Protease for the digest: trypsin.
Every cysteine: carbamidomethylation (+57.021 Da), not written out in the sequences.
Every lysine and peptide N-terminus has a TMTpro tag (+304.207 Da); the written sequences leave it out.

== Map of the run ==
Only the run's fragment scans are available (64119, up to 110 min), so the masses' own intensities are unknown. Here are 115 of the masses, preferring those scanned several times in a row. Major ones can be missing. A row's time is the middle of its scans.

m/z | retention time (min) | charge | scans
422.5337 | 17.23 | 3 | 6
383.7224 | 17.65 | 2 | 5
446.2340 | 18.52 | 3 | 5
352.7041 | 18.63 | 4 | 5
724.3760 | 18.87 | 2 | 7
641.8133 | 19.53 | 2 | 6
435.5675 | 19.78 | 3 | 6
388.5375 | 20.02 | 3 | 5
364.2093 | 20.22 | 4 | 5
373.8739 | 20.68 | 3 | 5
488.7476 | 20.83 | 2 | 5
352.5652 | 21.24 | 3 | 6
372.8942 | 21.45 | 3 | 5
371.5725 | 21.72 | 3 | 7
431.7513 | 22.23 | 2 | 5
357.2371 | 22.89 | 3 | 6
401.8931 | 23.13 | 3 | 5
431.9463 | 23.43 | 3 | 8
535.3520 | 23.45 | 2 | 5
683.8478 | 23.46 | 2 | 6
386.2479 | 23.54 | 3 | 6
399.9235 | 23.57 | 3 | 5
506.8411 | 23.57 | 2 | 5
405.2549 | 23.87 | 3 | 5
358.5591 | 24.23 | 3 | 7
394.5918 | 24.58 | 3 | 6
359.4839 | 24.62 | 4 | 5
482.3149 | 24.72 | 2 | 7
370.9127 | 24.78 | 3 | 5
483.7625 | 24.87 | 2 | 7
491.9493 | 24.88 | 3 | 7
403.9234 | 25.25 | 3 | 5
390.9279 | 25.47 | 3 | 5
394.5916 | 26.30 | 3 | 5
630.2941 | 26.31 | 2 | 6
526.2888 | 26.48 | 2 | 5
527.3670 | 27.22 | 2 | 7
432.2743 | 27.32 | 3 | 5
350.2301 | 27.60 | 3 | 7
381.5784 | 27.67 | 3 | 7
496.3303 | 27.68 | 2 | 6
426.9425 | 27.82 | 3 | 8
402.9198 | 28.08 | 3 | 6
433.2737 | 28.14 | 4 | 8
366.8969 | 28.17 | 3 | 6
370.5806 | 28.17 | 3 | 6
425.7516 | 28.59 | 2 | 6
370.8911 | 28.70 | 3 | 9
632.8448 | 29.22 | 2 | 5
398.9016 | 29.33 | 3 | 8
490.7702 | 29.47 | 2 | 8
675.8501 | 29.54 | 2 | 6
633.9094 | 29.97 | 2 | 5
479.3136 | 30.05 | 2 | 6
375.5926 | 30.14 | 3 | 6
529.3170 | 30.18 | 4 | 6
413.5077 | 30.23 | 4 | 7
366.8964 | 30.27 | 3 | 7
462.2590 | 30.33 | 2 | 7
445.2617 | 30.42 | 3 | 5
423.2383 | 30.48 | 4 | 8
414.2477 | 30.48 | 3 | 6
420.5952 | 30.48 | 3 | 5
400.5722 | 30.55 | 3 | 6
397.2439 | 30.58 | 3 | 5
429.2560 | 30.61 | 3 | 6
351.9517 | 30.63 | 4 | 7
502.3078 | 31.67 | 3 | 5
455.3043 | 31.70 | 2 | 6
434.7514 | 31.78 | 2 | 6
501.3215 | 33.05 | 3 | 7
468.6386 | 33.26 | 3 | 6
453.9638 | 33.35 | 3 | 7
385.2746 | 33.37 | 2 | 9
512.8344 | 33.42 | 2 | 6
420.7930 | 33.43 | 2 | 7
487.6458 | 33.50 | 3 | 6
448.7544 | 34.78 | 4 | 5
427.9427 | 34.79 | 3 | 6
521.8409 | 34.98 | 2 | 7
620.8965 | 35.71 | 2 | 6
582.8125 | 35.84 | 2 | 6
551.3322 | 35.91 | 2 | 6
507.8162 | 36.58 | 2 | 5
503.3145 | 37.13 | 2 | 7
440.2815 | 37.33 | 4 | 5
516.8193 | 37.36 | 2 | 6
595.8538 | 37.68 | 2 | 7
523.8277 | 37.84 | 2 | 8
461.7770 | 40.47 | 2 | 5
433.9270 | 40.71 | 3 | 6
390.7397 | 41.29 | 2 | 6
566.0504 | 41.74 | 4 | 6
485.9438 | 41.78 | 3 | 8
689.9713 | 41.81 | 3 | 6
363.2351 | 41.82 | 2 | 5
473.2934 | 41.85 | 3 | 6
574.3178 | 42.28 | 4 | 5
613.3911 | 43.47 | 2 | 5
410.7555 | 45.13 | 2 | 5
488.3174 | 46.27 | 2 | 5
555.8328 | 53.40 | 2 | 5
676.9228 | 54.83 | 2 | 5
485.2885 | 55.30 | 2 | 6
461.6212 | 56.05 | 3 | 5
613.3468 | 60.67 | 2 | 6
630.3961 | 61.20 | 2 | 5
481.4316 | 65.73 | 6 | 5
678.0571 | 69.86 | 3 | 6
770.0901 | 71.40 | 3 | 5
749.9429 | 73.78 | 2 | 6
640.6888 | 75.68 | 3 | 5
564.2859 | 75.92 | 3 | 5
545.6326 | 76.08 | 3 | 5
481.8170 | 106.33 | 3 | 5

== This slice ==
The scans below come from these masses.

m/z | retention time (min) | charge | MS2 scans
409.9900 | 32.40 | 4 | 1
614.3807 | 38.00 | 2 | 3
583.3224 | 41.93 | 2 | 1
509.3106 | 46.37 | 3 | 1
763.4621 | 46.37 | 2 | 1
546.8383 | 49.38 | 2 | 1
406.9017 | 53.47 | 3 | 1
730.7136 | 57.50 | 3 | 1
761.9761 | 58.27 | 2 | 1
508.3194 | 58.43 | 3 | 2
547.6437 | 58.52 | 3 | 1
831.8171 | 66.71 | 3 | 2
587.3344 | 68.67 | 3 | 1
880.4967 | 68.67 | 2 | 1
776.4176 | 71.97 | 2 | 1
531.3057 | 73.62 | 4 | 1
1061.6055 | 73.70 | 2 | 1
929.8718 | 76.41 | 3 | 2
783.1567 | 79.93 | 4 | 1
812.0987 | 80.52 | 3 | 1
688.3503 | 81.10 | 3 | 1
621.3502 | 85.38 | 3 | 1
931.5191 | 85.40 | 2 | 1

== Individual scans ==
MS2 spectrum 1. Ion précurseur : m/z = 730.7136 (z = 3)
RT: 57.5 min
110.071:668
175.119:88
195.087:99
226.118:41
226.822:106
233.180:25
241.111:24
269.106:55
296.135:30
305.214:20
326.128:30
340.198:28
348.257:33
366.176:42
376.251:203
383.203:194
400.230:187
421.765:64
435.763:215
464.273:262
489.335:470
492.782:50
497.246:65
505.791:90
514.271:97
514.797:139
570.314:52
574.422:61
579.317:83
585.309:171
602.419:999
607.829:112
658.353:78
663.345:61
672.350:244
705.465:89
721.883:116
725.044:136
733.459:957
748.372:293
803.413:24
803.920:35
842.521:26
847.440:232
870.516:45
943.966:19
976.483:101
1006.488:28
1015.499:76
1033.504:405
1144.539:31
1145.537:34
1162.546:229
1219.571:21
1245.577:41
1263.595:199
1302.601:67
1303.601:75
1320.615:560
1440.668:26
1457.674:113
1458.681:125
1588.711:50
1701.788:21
Potential peptides:
1. ALLMHGTEGEVYANPQR: firm, 99%
Peak identities: imm(H) 110.071; y1 175.119; int(HG) 195.087; int(PQ) 226.118; int(MH-CO) 241.111; int(MH) 269.106; int(HGT) 296.135; cleaved tag 305.214; int(MHG) 326.128; a1 348.257; y6-NH3++ 366.176; b1 376.251; y3-NH3 383.203; y3 400.230; b5++ 435.763; b6++ 464.273; b2 489.335; y4-NH3 497.246; b7-H2O++ 505.791; y4 514.271; b7++ 514.797; b8-H2O++ 570.314; a3 574.422; b8++ 579.317; y5 585.309; b3 602.419; b9++ 607.829; b10-H2O++ 663.345; b10++ 672.350; a4 705.465; b11++ 721.883; precursor-NH3+++ 725.044; b4 733.459; y6 748.372; b12++ 803.413; b12++ 13C 803.920; a5 842.521; y7 847.440; b5 870.516; y8 976.483; y9-H2O 1015.499; y9 1033.504; y10-H2O 1144.539; y10-H2O 13C 1145.537; y10 1162.546; y11-H2O 1245.577; y11 1263.595; y12-H2O 1302.601; y12-H2O 13C 1303.601; y12 1320.615; y13 1457.674; y13 13C 1458.681; y14 1588.711; y15 1701.788

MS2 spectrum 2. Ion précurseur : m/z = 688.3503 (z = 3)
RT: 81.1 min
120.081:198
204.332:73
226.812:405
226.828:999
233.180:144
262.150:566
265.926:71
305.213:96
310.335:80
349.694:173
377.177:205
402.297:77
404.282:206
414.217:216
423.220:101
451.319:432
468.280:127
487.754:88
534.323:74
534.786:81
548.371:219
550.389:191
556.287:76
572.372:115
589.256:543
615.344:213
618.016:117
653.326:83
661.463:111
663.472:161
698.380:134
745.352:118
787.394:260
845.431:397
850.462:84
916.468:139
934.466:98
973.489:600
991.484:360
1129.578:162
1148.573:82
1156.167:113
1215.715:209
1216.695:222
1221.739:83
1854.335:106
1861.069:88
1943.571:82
Potential peptides:
1. YFTEAGVGFVVPDDSR: firm, 99%
Peak identities: imm(F) 120.081; y2 262.150; cleaved tag 305.213; y3 377.177; b1 468.280; y5 589.256; b2 615.344; b3-H2O 698.380; y7 787.394; b4 845.431; b5 916.468; y8 934.466; b6 973.489; y9 991.484; b8 1129.578

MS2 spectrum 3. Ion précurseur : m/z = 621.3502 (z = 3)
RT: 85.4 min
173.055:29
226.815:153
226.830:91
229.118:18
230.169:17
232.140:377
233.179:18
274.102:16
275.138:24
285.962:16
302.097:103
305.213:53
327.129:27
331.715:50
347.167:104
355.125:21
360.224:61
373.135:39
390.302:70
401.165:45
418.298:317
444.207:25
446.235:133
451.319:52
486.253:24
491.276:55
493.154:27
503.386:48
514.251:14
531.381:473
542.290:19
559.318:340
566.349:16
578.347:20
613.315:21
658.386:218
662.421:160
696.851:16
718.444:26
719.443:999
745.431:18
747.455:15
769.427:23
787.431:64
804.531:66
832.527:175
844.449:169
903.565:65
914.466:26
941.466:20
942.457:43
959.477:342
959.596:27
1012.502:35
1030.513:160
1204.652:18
Potential peptides:
1. LIMGLADGEVLVDGR: firm, 99%
Peak identities: int(DG) 173.055; int(EV) 229.118; y2 232.140; int(DGE) 302.097; cleaved tag 305.213; y3 347.167; int(ADGE) 373.135; a1 390.302; int(DGEV) 401.165; b1 418.298; y4 446.235; a2 503.386; b2 531.381; y5-NH3 542.290; y5 559.318; y6 658.386; b3 662.421; b4 719.443; y7 787.431; a5 804.531; b5 832.527; y8 844.449; b6 903.565; y9-H2O 941.466; y9-NH3 942.457; y9 959.477; y10-H2O 1012.502; y10 1030.513; b9 1204.652

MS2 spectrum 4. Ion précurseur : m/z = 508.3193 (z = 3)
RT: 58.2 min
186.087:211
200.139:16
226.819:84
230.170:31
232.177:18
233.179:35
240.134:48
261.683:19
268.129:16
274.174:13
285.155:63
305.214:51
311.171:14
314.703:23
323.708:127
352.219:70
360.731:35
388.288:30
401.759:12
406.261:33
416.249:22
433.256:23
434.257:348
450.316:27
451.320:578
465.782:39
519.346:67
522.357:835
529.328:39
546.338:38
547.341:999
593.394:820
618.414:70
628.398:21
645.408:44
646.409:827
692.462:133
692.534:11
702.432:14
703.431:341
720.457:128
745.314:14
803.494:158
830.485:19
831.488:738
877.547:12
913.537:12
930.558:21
Potential peptides:
1. ELVGQVAAK: firm, 99%
Peak identities: int(GQ) 186.087; y2++ 261.683; int(VGQ) 285.155; cleaved tag 305.214; a1 406.261; b1 434.257; y1 451.320; a2 519.346; y2 522.357; b2-H2O 529.328; b2 547.341; y3 593.394; a3 618.414; b3-H2O 628.398; b3 646.409; y4 692.462; b4 703.431; y5-NH3 803.494; b5 831.488; y6 877.547; b6-NH3 913.537; b6 930.558

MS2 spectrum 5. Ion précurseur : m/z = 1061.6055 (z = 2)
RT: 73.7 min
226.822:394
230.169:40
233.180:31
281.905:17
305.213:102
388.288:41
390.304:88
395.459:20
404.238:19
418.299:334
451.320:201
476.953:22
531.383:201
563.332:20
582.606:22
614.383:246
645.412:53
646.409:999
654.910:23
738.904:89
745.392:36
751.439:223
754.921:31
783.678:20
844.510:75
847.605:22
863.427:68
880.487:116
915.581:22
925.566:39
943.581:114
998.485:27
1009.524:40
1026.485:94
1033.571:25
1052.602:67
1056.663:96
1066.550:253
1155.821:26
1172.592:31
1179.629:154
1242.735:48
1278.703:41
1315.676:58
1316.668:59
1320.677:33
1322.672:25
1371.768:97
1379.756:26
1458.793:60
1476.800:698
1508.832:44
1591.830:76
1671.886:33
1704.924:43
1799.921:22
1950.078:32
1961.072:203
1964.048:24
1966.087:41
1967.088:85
Potential peptides:
1. LLDPTVIGEEHYK: firm, 99%
Peak identities: cleaved tag 305.213; a1 390.304; b1 418.299; y1 451.320; b2 531.383; y2 614.383; b3 646.409; y10++ 738.904; y3 751.439; b11++ 754.921; b5 844.510; y4 880.487; a6 915.581; b6-H2O 925.566; b6 943.581; y5 1009.524; precursor-H2O++ 1052.602; b7 1056.663; y6 1066.550; y7 1179.629; b9 1242.735; y8 1278.703; b10 1371.768; y9 1379.756; y10-H2O 1458.793; y10 1476.800; b11 1508.832; y11 1591.830; b12 1671.886; y12 1704.924

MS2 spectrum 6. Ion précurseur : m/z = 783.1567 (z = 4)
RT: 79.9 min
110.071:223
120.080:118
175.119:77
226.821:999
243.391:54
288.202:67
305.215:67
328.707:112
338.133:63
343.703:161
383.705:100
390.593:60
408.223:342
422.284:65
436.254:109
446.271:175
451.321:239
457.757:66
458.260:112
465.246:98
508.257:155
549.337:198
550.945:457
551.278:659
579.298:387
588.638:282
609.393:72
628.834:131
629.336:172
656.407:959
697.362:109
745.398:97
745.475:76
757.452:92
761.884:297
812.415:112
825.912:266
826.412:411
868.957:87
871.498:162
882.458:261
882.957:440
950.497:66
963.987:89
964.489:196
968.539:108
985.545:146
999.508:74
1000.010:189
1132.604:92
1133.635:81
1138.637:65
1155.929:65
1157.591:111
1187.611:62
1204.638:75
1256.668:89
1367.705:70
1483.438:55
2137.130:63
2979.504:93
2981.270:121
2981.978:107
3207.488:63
Potential peptides:
1. MLHEVQDVHEQLYAFNNTPIGTLR: firm, 99%
Peak identities: imm(H) 110.071; imm(F) 120.080; y1 175.119; y2 288.202; cleaved tag 305.215; y6++ 328.707; b3++ 343.703; b4++ 408.223; b1 436.254; y4 446.271; b5++ 457.757; b9+++ 465.246; b10+++ 508.257; b2 549.337; b11+++ 550.945; b11+++ 13C 551.278; b7++ 579.298; b12+++ 588.638; b8++ 628.834; b8++ 13C 629.336; y6 656.407; b9++ 697.362; y7 757.452; b10++ 761.884; b11++ 825.912; b11++ 13C 826.412; y15++ 868.957; y8 871.498; b12++ 882.458; b12++ 13C 882.957; b13++ 963.987; b13++ 13C 964.489; y9 985.545; b14++ 999.508; y10 1132.604; b7 1157.591; b8 1256.668

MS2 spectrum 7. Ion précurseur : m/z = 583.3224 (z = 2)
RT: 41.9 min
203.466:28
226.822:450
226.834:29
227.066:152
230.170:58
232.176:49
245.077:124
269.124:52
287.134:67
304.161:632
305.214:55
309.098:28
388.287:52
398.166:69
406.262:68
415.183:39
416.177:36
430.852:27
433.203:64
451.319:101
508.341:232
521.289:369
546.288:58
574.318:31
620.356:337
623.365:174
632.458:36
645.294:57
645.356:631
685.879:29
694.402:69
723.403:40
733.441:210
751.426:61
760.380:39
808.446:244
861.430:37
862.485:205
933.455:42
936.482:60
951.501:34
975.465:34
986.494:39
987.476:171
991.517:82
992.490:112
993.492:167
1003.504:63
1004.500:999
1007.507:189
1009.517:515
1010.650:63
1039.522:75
Potential peptides:
1. TDVIEER: firm, 99%
Peak identities: y2-NH3 287.134; y2 304.161; cleaved tag 305.214; b1 406.262; y3-NH3 416.177; y3 433.203; b2 521.289; y4 546.288; precursor-H2O++ 574.318; b3 620.356; y5 645.356; b4 733.441; y6 760.380; b5 862.485; b6 991.517

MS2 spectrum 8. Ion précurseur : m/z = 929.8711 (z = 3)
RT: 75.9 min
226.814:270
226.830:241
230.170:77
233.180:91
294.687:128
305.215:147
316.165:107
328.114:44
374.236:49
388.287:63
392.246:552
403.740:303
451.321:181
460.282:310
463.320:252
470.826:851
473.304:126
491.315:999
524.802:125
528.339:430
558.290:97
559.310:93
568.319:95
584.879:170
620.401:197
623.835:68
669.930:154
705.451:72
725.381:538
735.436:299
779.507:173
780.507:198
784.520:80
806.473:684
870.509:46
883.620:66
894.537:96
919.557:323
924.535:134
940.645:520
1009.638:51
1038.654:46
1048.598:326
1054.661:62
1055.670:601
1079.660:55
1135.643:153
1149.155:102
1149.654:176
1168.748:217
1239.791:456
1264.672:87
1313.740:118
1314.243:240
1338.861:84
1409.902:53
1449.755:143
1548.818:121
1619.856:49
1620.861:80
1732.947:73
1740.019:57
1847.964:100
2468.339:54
Potential peptides:
1. SVPFALESENAVALN(deam)GKK: firm, 99%
Peak identities: cleaved tag 305.215; int(PFA) 316.165; b1 392.246; y1 451.321; a2 463.320; y3++ 470.826; b2-H2O 473.304; b2 491.315; y4++ 528.339; int(PFALE) 558.290; y5++ 584.879; y6++ 620.401; y7++ 669.930; y8++ 705.451; b4 735.436; b5 806.473; y11++ 870.509; y2 883.620; b6 919.557; y3 940.645; y4-NH3 1038.654; b7 1048.598; y4 1055.670; b8 1135.643; y16++ 1149.155; y16++ 13C 1149.654; y5 1168.748; y6 1239.791; b9 1264.672; y7 1338.861; y8 1409.902; b11 1449.755; b12 1548.818; b13 1619.856; b13 13C 1620.861; b14 1732.947; y11 1740.019; b15 1847.964

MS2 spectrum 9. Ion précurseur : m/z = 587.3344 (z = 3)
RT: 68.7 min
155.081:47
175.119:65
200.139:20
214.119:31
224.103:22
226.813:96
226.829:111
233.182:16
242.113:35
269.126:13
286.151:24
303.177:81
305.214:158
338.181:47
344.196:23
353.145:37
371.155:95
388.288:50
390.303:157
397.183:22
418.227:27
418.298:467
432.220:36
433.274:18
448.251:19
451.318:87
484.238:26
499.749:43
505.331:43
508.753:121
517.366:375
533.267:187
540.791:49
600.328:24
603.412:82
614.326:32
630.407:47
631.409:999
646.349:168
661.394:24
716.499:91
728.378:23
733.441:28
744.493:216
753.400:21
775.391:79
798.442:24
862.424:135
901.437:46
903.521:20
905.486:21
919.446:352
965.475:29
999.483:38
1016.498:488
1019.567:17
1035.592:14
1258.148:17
Potential peptides:
1. IVNLPGSEITQ(deam)QR: firm, 98%
Peak identities: int(PG) 155.081; y1 175.119; int(VN) 214.119; int(PGS-H2O) 224.103; int(PGS) 242.113; y2-NH3 286.151; y2 303.177; cleaved tag 305.214; int(PGSE) 371.155; a1 390.303; b1 418.298; y3 432.220; int(PGSEI) 484.238; y9-H2O++ 499.749; y9++ 508.753; b2 517.366; y4 533.267; a3 603.412; b3 631.409; y5 646.349; a4 716.499; b4 744.493; y6 775.391; y7 862.424; y8-H2O 901.437; y8 919.446; y9 1016.498

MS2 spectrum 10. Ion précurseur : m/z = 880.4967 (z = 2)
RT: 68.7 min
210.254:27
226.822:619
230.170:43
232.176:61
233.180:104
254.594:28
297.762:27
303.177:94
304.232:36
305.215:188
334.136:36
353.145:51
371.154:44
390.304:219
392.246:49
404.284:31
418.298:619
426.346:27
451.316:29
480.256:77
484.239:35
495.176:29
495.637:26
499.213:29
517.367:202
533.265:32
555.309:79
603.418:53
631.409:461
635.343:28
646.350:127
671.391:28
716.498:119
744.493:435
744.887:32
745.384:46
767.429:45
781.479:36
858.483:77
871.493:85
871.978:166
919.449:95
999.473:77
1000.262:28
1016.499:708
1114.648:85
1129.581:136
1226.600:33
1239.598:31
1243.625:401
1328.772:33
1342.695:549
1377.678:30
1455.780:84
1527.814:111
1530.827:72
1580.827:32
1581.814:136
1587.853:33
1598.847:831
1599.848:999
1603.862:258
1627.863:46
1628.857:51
Same neutral mass as scan 9, at another charge and at about the same time. The peaks in common include that scan's b2, b3, b4, y2, y4, y5, y8 and y9.
Potential peptides:
1. IVNLPGSEITQ(deam)QR: good, 95%
Peak identities: y2 303.177; cleaved tag 305.215; int(PGSE) 371.154; a1 390.304; b1 418.298; int(PGSEI) 484.239; b2 517.367; y4 533.265; a3 603.418; b3 631.409; y5 646.350; a4 716.498; b4 744.493; precursor-H2O++ 871.493; precursor-NH3++ 871.978; y8 919.449; y9-NH3 999.473; y9 1016.499; b8 1114.648; y10 1129.581; y11-NH3 1226.600; y11 1243.625; b10 1328.772; y12 1342.695

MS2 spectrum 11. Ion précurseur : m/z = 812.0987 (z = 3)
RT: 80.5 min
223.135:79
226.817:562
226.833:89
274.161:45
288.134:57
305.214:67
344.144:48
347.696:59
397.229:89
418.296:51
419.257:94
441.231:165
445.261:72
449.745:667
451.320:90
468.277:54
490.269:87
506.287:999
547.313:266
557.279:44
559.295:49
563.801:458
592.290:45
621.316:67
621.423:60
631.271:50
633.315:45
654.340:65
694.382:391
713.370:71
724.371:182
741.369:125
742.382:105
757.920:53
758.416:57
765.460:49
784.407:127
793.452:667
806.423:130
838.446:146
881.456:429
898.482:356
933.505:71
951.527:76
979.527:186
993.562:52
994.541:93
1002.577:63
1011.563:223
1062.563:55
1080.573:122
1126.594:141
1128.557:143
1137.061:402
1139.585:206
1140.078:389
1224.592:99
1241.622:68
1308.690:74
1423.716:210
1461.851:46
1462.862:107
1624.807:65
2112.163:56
Potential peptides:
1. NQFVWTIDDIPAGVENRR: firm, 99%
Peak identities: y3++ 223.135; int(WT) 288.134; cleaved tag 305.214; int(IDD) 344.144; b1 419.257; y8-NH3++ 441.231; y3 445.261; y8++ 449.745; y9++ 506.287; b2 547.313; y4-NH3 557.279; y10++ 563.801; y11++ 621.316; b3 694.382; y6-NH3 713.370; a4 765.460; y7-NH3 784.407; b4 793.452; precursor-NH3+++ 806.423; y8-NH3 881.456; y8 898.482; b5 979.527; y9-H2O 993.562; y9-NH3 994.541; y9 1011.563; b6-H2O 1062.563; b6 1080.573; y10 1126.594; y11-NH3 1224.592; y11 1241.622; b8 1308.690; b9 1423.716; y14-NH3 1624.807

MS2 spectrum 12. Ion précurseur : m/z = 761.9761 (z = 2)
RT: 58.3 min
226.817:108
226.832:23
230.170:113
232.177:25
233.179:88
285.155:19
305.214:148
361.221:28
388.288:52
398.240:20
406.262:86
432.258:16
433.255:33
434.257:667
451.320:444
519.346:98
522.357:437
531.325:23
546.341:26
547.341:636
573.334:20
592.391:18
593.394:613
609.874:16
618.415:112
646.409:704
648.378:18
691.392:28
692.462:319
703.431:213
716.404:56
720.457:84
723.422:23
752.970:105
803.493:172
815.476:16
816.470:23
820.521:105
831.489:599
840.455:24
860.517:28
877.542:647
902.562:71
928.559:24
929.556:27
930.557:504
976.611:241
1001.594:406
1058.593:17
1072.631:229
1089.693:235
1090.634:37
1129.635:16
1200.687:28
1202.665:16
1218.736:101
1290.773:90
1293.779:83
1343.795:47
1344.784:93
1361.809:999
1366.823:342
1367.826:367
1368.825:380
The same neutral mass as scan 4, at another charge and at about the same time. The peaks in common include that scan's b4, b5, b6, y1, y2, y3, y4 and y6.
Potential peptides:
1. ELVGQVAAK: firm, 99%
Peak identities: int(VGQ) 285.155; cleaved tag 305.214; int(LVGQ) 398.240; a1 406.262; b1 434.257; y1 451.320; a2 519.346; y2 522.357; b2 547.341; y3 593.394; a3 618.415; b3 646.409; y4 692.462; b4 703.431; precursor-H2O++ 752.970; y5-NH3 803.493; y5 820.521; b5 831.489; y6-NH3 860.517; y6 877.542; a6 902.562; b6 930.557; y7 976.611; b7 1001.594; b8 1072.631; y8 1089.693

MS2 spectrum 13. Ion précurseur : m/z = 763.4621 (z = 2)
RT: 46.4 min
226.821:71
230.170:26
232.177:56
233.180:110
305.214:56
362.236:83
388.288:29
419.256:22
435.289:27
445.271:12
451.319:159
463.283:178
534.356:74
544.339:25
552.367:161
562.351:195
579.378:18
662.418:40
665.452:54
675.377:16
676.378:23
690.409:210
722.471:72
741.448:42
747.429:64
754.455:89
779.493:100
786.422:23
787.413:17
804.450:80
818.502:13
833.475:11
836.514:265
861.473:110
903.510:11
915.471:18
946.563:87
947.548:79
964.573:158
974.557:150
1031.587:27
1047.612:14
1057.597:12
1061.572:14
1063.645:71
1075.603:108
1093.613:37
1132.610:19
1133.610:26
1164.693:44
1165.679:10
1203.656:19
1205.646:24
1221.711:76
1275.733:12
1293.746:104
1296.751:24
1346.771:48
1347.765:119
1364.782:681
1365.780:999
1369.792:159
Potential peptides:
1. GTVQGGGLTK: firm, 99%
Peak identities: cleaved tag 305.214; b1 362.236; a2 435.289; b2-H2O 445.271; y1 451.319; b2 463.283; a3 534.356; b3-H2O 544.339; y2 552.367; b3 562.351; a4 662.418; y3 665.452; b4 690.409; y4 722.471; b5 747.429; precursor-H2O++ 754.455; y5 779.493; b6 804.450; y6-H2O 818.502; a7 833.475; y6 836.514; b7 861.473; y7-H2O 946.563; y7-NH3 947.548; y7 964.573; b8 974.557; a9 1047.612; b9-H2O 1057.597; y8 1063.645; b9 1075.603; y9 1164.693

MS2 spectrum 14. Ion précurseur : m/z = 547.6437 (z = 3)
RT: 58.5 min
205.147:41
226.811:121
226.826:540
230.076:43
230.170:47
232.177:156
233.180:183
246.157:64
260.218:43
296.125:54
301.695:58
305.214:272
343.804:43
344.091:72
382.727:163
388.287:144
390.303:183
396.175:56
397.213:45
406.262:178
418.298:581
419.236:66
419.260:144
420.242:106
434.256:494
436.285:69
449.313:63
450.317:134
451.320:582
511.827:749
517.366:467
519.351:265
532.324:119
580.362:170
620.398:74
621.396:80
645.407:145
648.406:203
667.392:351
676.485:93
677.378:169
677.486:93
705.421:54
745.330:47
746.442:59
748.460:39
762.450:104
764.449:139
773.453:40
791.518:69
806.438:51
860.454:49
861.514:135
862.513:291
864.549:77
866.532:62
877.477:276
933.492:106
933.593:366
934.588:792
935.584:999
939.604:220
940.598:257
Potential peptides:
1. LVMNDPSEK: firm, 99%
Peak identities: cleaved tag 305.214; y4++ 382.727; a1 390.303; b1 418.298; y1 451.320; b2 517.366; y2 580.362; b3 648.406; y3 667.392; y4-H2O 746.442; b4 762.450; y4 764.449; b5-NH3 860.454; b5 877.477

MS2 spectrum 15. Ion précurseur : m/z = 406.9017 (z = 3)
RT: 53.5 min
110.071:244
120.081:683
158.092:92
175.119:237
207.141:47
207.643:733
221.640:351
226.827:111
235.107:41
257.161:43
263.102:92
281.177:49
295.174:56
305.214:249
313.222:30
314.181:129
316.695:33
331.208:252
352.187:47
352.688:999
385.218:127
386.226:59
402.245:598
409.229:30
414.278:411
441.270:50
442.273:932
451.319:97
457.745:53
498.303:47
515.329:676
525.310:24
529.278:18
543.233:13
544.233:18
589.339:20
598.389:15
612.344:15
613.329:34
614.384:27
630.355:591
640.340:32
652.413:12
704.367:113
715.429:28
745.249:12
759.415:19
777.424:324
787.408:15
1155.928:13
Potential peptides:
1. HFDLAGVR: firm, 99%
Peak identities: imm(H) 110.071; imm(F) 120.081; y1-NH3 158.092; y1 175.119; b1++ 221.640; int(FD-CO) 235.107; y2-NH3 257.161; int(FD) 263.102; b2++ 295.174; cleaved tag 305.214; y3-NH3 314.181; y3 331.208; b3++ 352.688; y4-NH3 385.218; y4 402.245; b4++ 409.229; a1 414.278; b1 442.273; y5-NH3 498.303; y5 515.329; b2 589.339; y6-H2O 612.344; y6-NH3 613.329; y6 630.355; b3 704.367; y7-H2O 759.415; y7 777.424

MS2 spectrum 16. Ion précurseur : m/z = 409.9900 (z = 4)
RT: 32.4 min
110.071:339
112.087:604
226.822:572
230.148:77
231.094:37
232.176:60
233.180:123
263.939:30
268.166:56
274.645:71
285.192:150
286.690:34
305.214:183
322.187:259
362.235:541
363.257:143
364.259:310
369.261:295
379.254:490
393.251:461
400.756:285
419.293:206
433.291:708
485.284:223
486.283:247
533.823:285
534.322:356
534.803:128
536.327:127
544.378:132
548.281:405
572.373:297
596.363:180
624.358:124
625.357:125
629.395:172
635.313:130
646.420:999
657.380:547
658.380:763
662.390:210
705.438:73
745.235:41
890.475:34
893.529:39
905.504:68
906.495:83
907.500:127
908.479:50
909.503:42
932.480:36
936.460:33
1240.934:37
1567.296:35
Potential peptides:
1. KQHSPEFR: firm, 98%
Peak identities: imm(H) 110.071; imm(R-NH3) 112.087; y4++ 274.645; cleaved tag 305.214; y2 322.187; b1++ 369.261; b2++ 433.291; b4-H2O++ 536.327; y4 548.281; y5 635.313; b6++ 658.380

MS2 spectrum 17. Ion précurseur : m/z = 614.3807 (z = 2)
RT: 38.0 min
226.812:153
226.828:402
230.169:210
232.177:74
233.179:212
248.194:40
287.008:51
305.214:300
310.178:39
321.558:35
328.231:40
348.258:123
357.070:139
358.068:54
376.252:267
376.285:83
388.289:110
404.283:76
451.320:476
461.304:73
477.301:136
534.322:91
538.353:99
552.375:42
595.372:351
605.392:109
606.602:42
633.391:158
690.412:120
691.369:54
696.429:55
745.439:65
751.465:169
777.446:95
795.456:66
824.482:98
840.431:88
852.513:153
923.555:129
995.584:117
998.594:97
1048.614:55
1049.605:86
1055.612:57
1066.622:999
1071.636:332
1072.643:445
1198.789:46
Potential peptides:
1. ATGVGSK: firm, 99%
Peak identities: cleaved tag 305.214; a1 348.258; b1 376.252; y1 451.320; b2 477.301; b3 534.322; y2 538.353; y3 595.372; a4 605.392; b4 633.391; b5 690.412; y5 751.465; b6 777.446; y6 852.513

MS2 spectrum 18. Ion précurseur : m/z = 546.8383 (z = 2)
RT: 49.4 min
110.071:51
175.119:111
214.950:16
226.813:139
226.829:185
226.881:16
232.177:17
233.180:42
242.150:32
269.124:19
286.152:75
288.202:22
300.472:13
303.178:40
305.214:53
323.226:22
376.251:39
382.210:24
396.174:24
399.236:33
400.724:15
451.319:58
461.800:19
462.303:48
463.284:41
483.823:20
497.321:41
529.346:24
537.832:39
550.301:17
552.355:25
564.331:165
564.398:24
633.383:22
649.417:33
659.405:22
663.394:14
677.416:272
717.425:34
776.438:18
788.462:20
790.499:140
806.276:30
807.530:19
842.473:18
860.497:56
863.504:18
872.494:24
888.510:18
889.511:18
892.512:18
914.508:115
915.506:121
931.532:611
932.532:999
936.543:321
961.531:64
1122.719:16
Potential peptides:
1. ASTLLQR: firm, 99%
Peak identities: y1 175.119; y2-NH3 286.152; y2 303.178; cleaved tag 305.214; b1 376.251; y3-NH3 399.236; b2 463.284; y4 529.346; precursor-H2O++ 537.832; b3 564.331; a4 649.417; b4-H2O 659.405; b4 677.416; y6 717.425; b5 790.499

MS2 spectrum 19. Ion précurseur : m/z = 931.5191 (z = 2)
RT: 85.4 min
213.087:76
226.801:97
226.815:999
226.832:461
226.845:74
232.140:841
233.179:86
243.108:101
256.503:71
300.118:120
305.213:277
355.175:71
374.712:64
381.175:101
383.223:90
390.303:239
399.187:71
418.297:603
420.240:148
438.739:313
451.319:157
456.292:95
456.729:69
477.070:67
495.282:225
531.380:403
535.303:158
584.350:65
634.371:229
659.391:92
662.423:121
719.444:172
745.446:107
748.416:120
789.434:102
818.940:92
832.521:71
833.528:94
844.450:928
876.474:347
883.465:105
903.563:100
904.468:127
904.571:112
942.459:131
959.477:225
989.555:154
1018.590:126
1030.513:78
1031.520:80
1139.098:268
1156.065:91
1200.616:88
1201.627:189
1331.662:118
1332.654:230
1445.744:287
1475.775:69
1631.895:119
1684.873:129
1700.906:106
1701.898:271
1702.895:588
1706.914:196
The same neutral mass as scan 3, in a different charge state and at about the same time. The peaks in common include scan 3's b3, b4, b5, b6, y2, y8, y9 and y10.
Potential peptides:
1. LIMGLADGEVLVDGR: firm, 99%
Peak identities: y2 232.140; cleaved tag 305.213; a1 390.303; b1 418.297; b2 531.380; b3 662.423; b4 719.444; b5 832.521; y8 844.450; b6 903.563; b6 13C 904.571; y9-NH3 942.459; y9 959.477; b7 1018.590; y10 1030.513; y10 13C 1031.520; y12 1200.616; y13 1331.662

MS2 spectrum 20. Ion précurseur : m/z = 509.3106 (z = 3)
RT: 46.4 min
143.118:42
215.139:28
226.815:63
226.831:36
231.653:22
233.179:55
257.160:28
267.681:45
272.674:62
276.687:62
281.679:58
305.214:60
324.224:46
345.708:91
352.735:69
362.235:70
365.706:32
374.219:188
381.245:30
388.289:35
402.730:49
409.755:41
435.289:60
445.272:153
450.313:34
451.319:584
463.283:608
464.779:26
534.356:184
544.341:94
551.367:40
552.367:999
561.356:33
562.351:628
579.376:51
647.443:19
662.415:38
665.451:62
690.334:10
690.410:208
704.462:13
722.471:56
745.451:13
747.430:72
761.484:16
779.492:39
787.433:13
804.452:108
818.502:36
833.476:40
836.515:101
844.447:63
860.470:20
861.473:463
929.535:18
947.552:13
The same neutral mass as scan 13, in a different charge state and at about the same time. Shared peaks include that scan's b6, b7, y1, y2, y3, y4, y5 and y6.
Potential peptides:
1. GTVQGGGLTK: firm, 99%
Peak identities: int(LT) 215.139; y2-H2O++ 267.681; y2++ 276.687; cleaved tag 305.214; y3-H2O++ 324.224; y4-H2O++ 352.735; b1 362.235; y5-H2O++ 381.245; y6-H2O++ 409.755; a2 435.289; b2-H2O 445.272; y1 451.319; b2 463.283; a3 534.356; b3-H2O 544.341; y2 552.367; b3 562.351; y3-H2O 647.443; a4 662.415; y3 665.451; b4 690.410; y4-H2O 704.462; y4 722.471; b5 747.430; y5-H2O 761.484; y5 779.492; b6-NH3 787.433; b6 804.452; y6-H2O 818.502; a7 833.476; y6 836.515; b7-NH3 844.447; b7 861.473; y7-NH3 947.552

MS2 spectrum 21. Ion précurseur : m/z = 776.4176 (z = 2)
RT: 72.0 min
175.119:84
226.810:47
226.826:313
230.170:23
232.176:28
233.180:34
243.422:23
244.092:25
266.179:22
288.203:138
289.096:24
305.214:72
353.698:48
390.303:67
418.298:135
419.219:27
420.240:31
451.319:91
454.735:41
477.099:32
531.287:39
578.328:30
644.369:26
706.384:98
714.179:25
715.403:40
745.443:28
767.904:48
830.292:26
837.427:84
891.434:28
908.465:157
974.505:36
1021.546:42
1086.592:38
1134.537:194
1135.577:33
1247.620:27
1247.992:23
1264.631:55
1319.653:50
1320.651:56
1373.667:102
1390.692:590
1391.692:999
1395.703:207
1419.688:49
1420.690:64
Potential peptides:
1. LCQMAINELR: firm, 99%
Peak identities: y1 175.119; y2 288.203; cleaved tag 305.214; a1 390.303; b1 418.298; y4 531.287; b2 578.328; y5 644.369; b3 706.384; y6 715.403; precursor-NH3++ 767.904; b4 837.427; b5-NH3 891.434; b5 908.465; y8 974.505; b6 1021.546; y9 1134.537; b8 1264.631

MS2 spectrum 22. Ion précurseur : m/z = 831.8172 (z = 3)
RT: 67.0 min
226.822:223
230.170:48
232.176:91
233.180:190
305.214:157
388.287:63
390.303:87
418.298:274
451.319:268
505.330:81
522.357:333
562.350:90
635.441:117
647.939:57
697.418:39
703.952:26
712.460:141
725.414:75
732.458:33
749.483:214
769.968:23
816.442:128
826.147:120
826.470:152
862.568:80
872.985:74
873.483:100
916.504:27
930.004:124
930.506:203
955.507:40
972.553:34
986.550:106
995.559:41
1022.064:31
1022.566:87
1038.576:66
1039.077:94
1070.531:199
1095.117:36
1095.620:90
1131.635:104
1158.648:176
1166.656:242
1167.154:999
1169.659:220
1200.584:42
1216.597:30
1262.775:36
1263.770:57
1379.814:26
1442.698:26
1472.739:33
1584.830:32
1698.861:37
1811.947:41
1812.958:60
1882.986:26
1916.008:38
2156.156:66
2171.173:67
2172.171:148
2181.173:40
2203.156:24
Potential peptides:
1. LSGYTEDEKLNIAK: firm, 99%
Peak identities: cleaved tag 305.214; a1 390.303; b1 418.298; y1 451.319; b2 505.330; y2 522.357; b3 562.350; y3 635.441; y6++ 647.939; a4 697.418; y7-NH3++ 703.952; y7++ 712.460; b4 725.414; y4-NH3 732.458; y4 749.483; y8++ 769.968; b9++ 816.442; precursor-NH3+++ 826.147; b5 826.470; y5 862.568; b10++ 872.985; b10++ 13C 873.483; b11++ 930.004; b11++ 13C 930.506; b6 955.507; b12++ 986.550; b13++ 1022.064; y13++ 1038.576; y13++ 13C 1039.077; b7 1070.531

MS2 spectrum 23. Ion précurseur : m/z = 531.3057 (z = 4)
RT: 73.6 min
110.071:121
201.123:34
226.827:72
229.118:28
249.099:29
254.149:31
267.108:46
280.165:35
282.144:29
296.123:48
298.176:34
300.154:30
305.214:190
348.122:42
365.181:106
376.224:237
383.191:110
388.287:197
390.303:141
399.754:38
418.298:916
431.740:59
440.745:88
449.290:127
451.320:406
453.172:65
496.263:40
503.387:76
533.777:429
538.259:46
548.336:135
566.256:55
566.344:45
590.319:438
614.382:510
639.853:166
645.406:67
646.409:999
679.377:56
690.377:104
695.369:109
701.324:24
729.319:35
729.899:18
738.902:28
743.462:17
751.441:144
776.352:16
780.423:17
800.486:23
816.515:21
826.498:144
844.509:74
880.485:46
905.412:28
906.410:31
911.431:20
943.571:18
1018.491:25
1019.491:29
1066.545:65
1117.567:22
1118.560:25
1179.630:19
The same neutral mass as scan 5, at another charge and at about the same time. The peaks in common include that scan's b6, y1, y2, y3, y4, y6, y7 and y10++.
Potential peptides:
1. LLDPTVIGEEHYK: firm, 99%
Peak identities: imm(H) 110.071; int(TV) 201.123; int(LD) 229.118; int(EH-H2O) 249.099; int(EH) 267.108; int(PTV-H2O) 280.165; int(IGE-H2O) 282.144; int(PTV) 298.176; int(IGE) 300.154; cleaved tag 305.214; y3++ 376.224; a1 390.303; b1 418.298; y4-H2O++ 431.740; y4++ 440.745; y1 451.320; int(GEEH) 453.172; y5-H2O++ 496.263; a2 503.387; y6++ 533.777; y7++ 590.319; y2 614.382; y8++ 639.853; b3 646.409; y9++ 690.377; y10-H2O++ 729.899; y10++ 738.902; b4 743.462; y3 751.441; a5 816.515; b5-H2O 826.498; b5 844.509; y4 880.485; b6 943.571; y6 1066.545; y7 1179.630

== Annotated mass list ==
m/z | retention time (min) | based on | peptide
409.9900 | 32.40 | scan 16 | KQHSPEFR
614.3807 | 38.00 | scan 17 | ATGVGSK
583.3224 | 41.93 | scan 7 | TDVIEER
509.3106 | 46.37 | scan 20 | GTVQGGGLTK
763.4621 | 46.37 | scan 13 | GTVQGGGLTK
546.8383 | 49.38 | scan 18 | ASTLLQR
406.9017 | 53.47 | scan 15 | HFDLAGVR
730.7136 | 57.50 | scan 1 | ALLMHGTEGEVYANPQR
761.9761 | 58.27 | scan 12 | ELVGQVAAK
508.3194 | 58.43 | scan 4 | ELVGQVAAK
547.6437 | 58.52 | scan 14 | LVMNDPSEK
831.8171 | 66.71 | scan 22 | LSGYTEDEKLNIAK
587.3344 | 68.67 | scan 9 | IVNLPGSEITQ(deam)QR
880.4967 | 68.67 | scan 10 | IVNLPGSEITQ(deam)QR
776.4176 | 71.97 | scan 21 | LCQMAINELR
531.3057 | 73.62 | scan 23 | LLDPTVIGEEHYK
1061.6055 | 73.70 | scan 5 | LLDPTVIGEEHYK
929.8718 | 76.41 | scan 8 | SVPFALESENAVALN(deam)GKK
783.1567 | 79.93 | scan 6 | MLHEVQDVHEQLYAFNNTPIGTLR
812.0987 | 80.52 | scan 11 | NQFVWTIDDIPAGVENRR
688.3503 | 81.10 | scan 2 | YFTEAGVGFVVPDDSR
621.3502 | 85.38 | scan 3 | LIMGLADGEVLVDGR
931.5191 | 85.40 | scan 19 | LIMGLADGEVLVDGR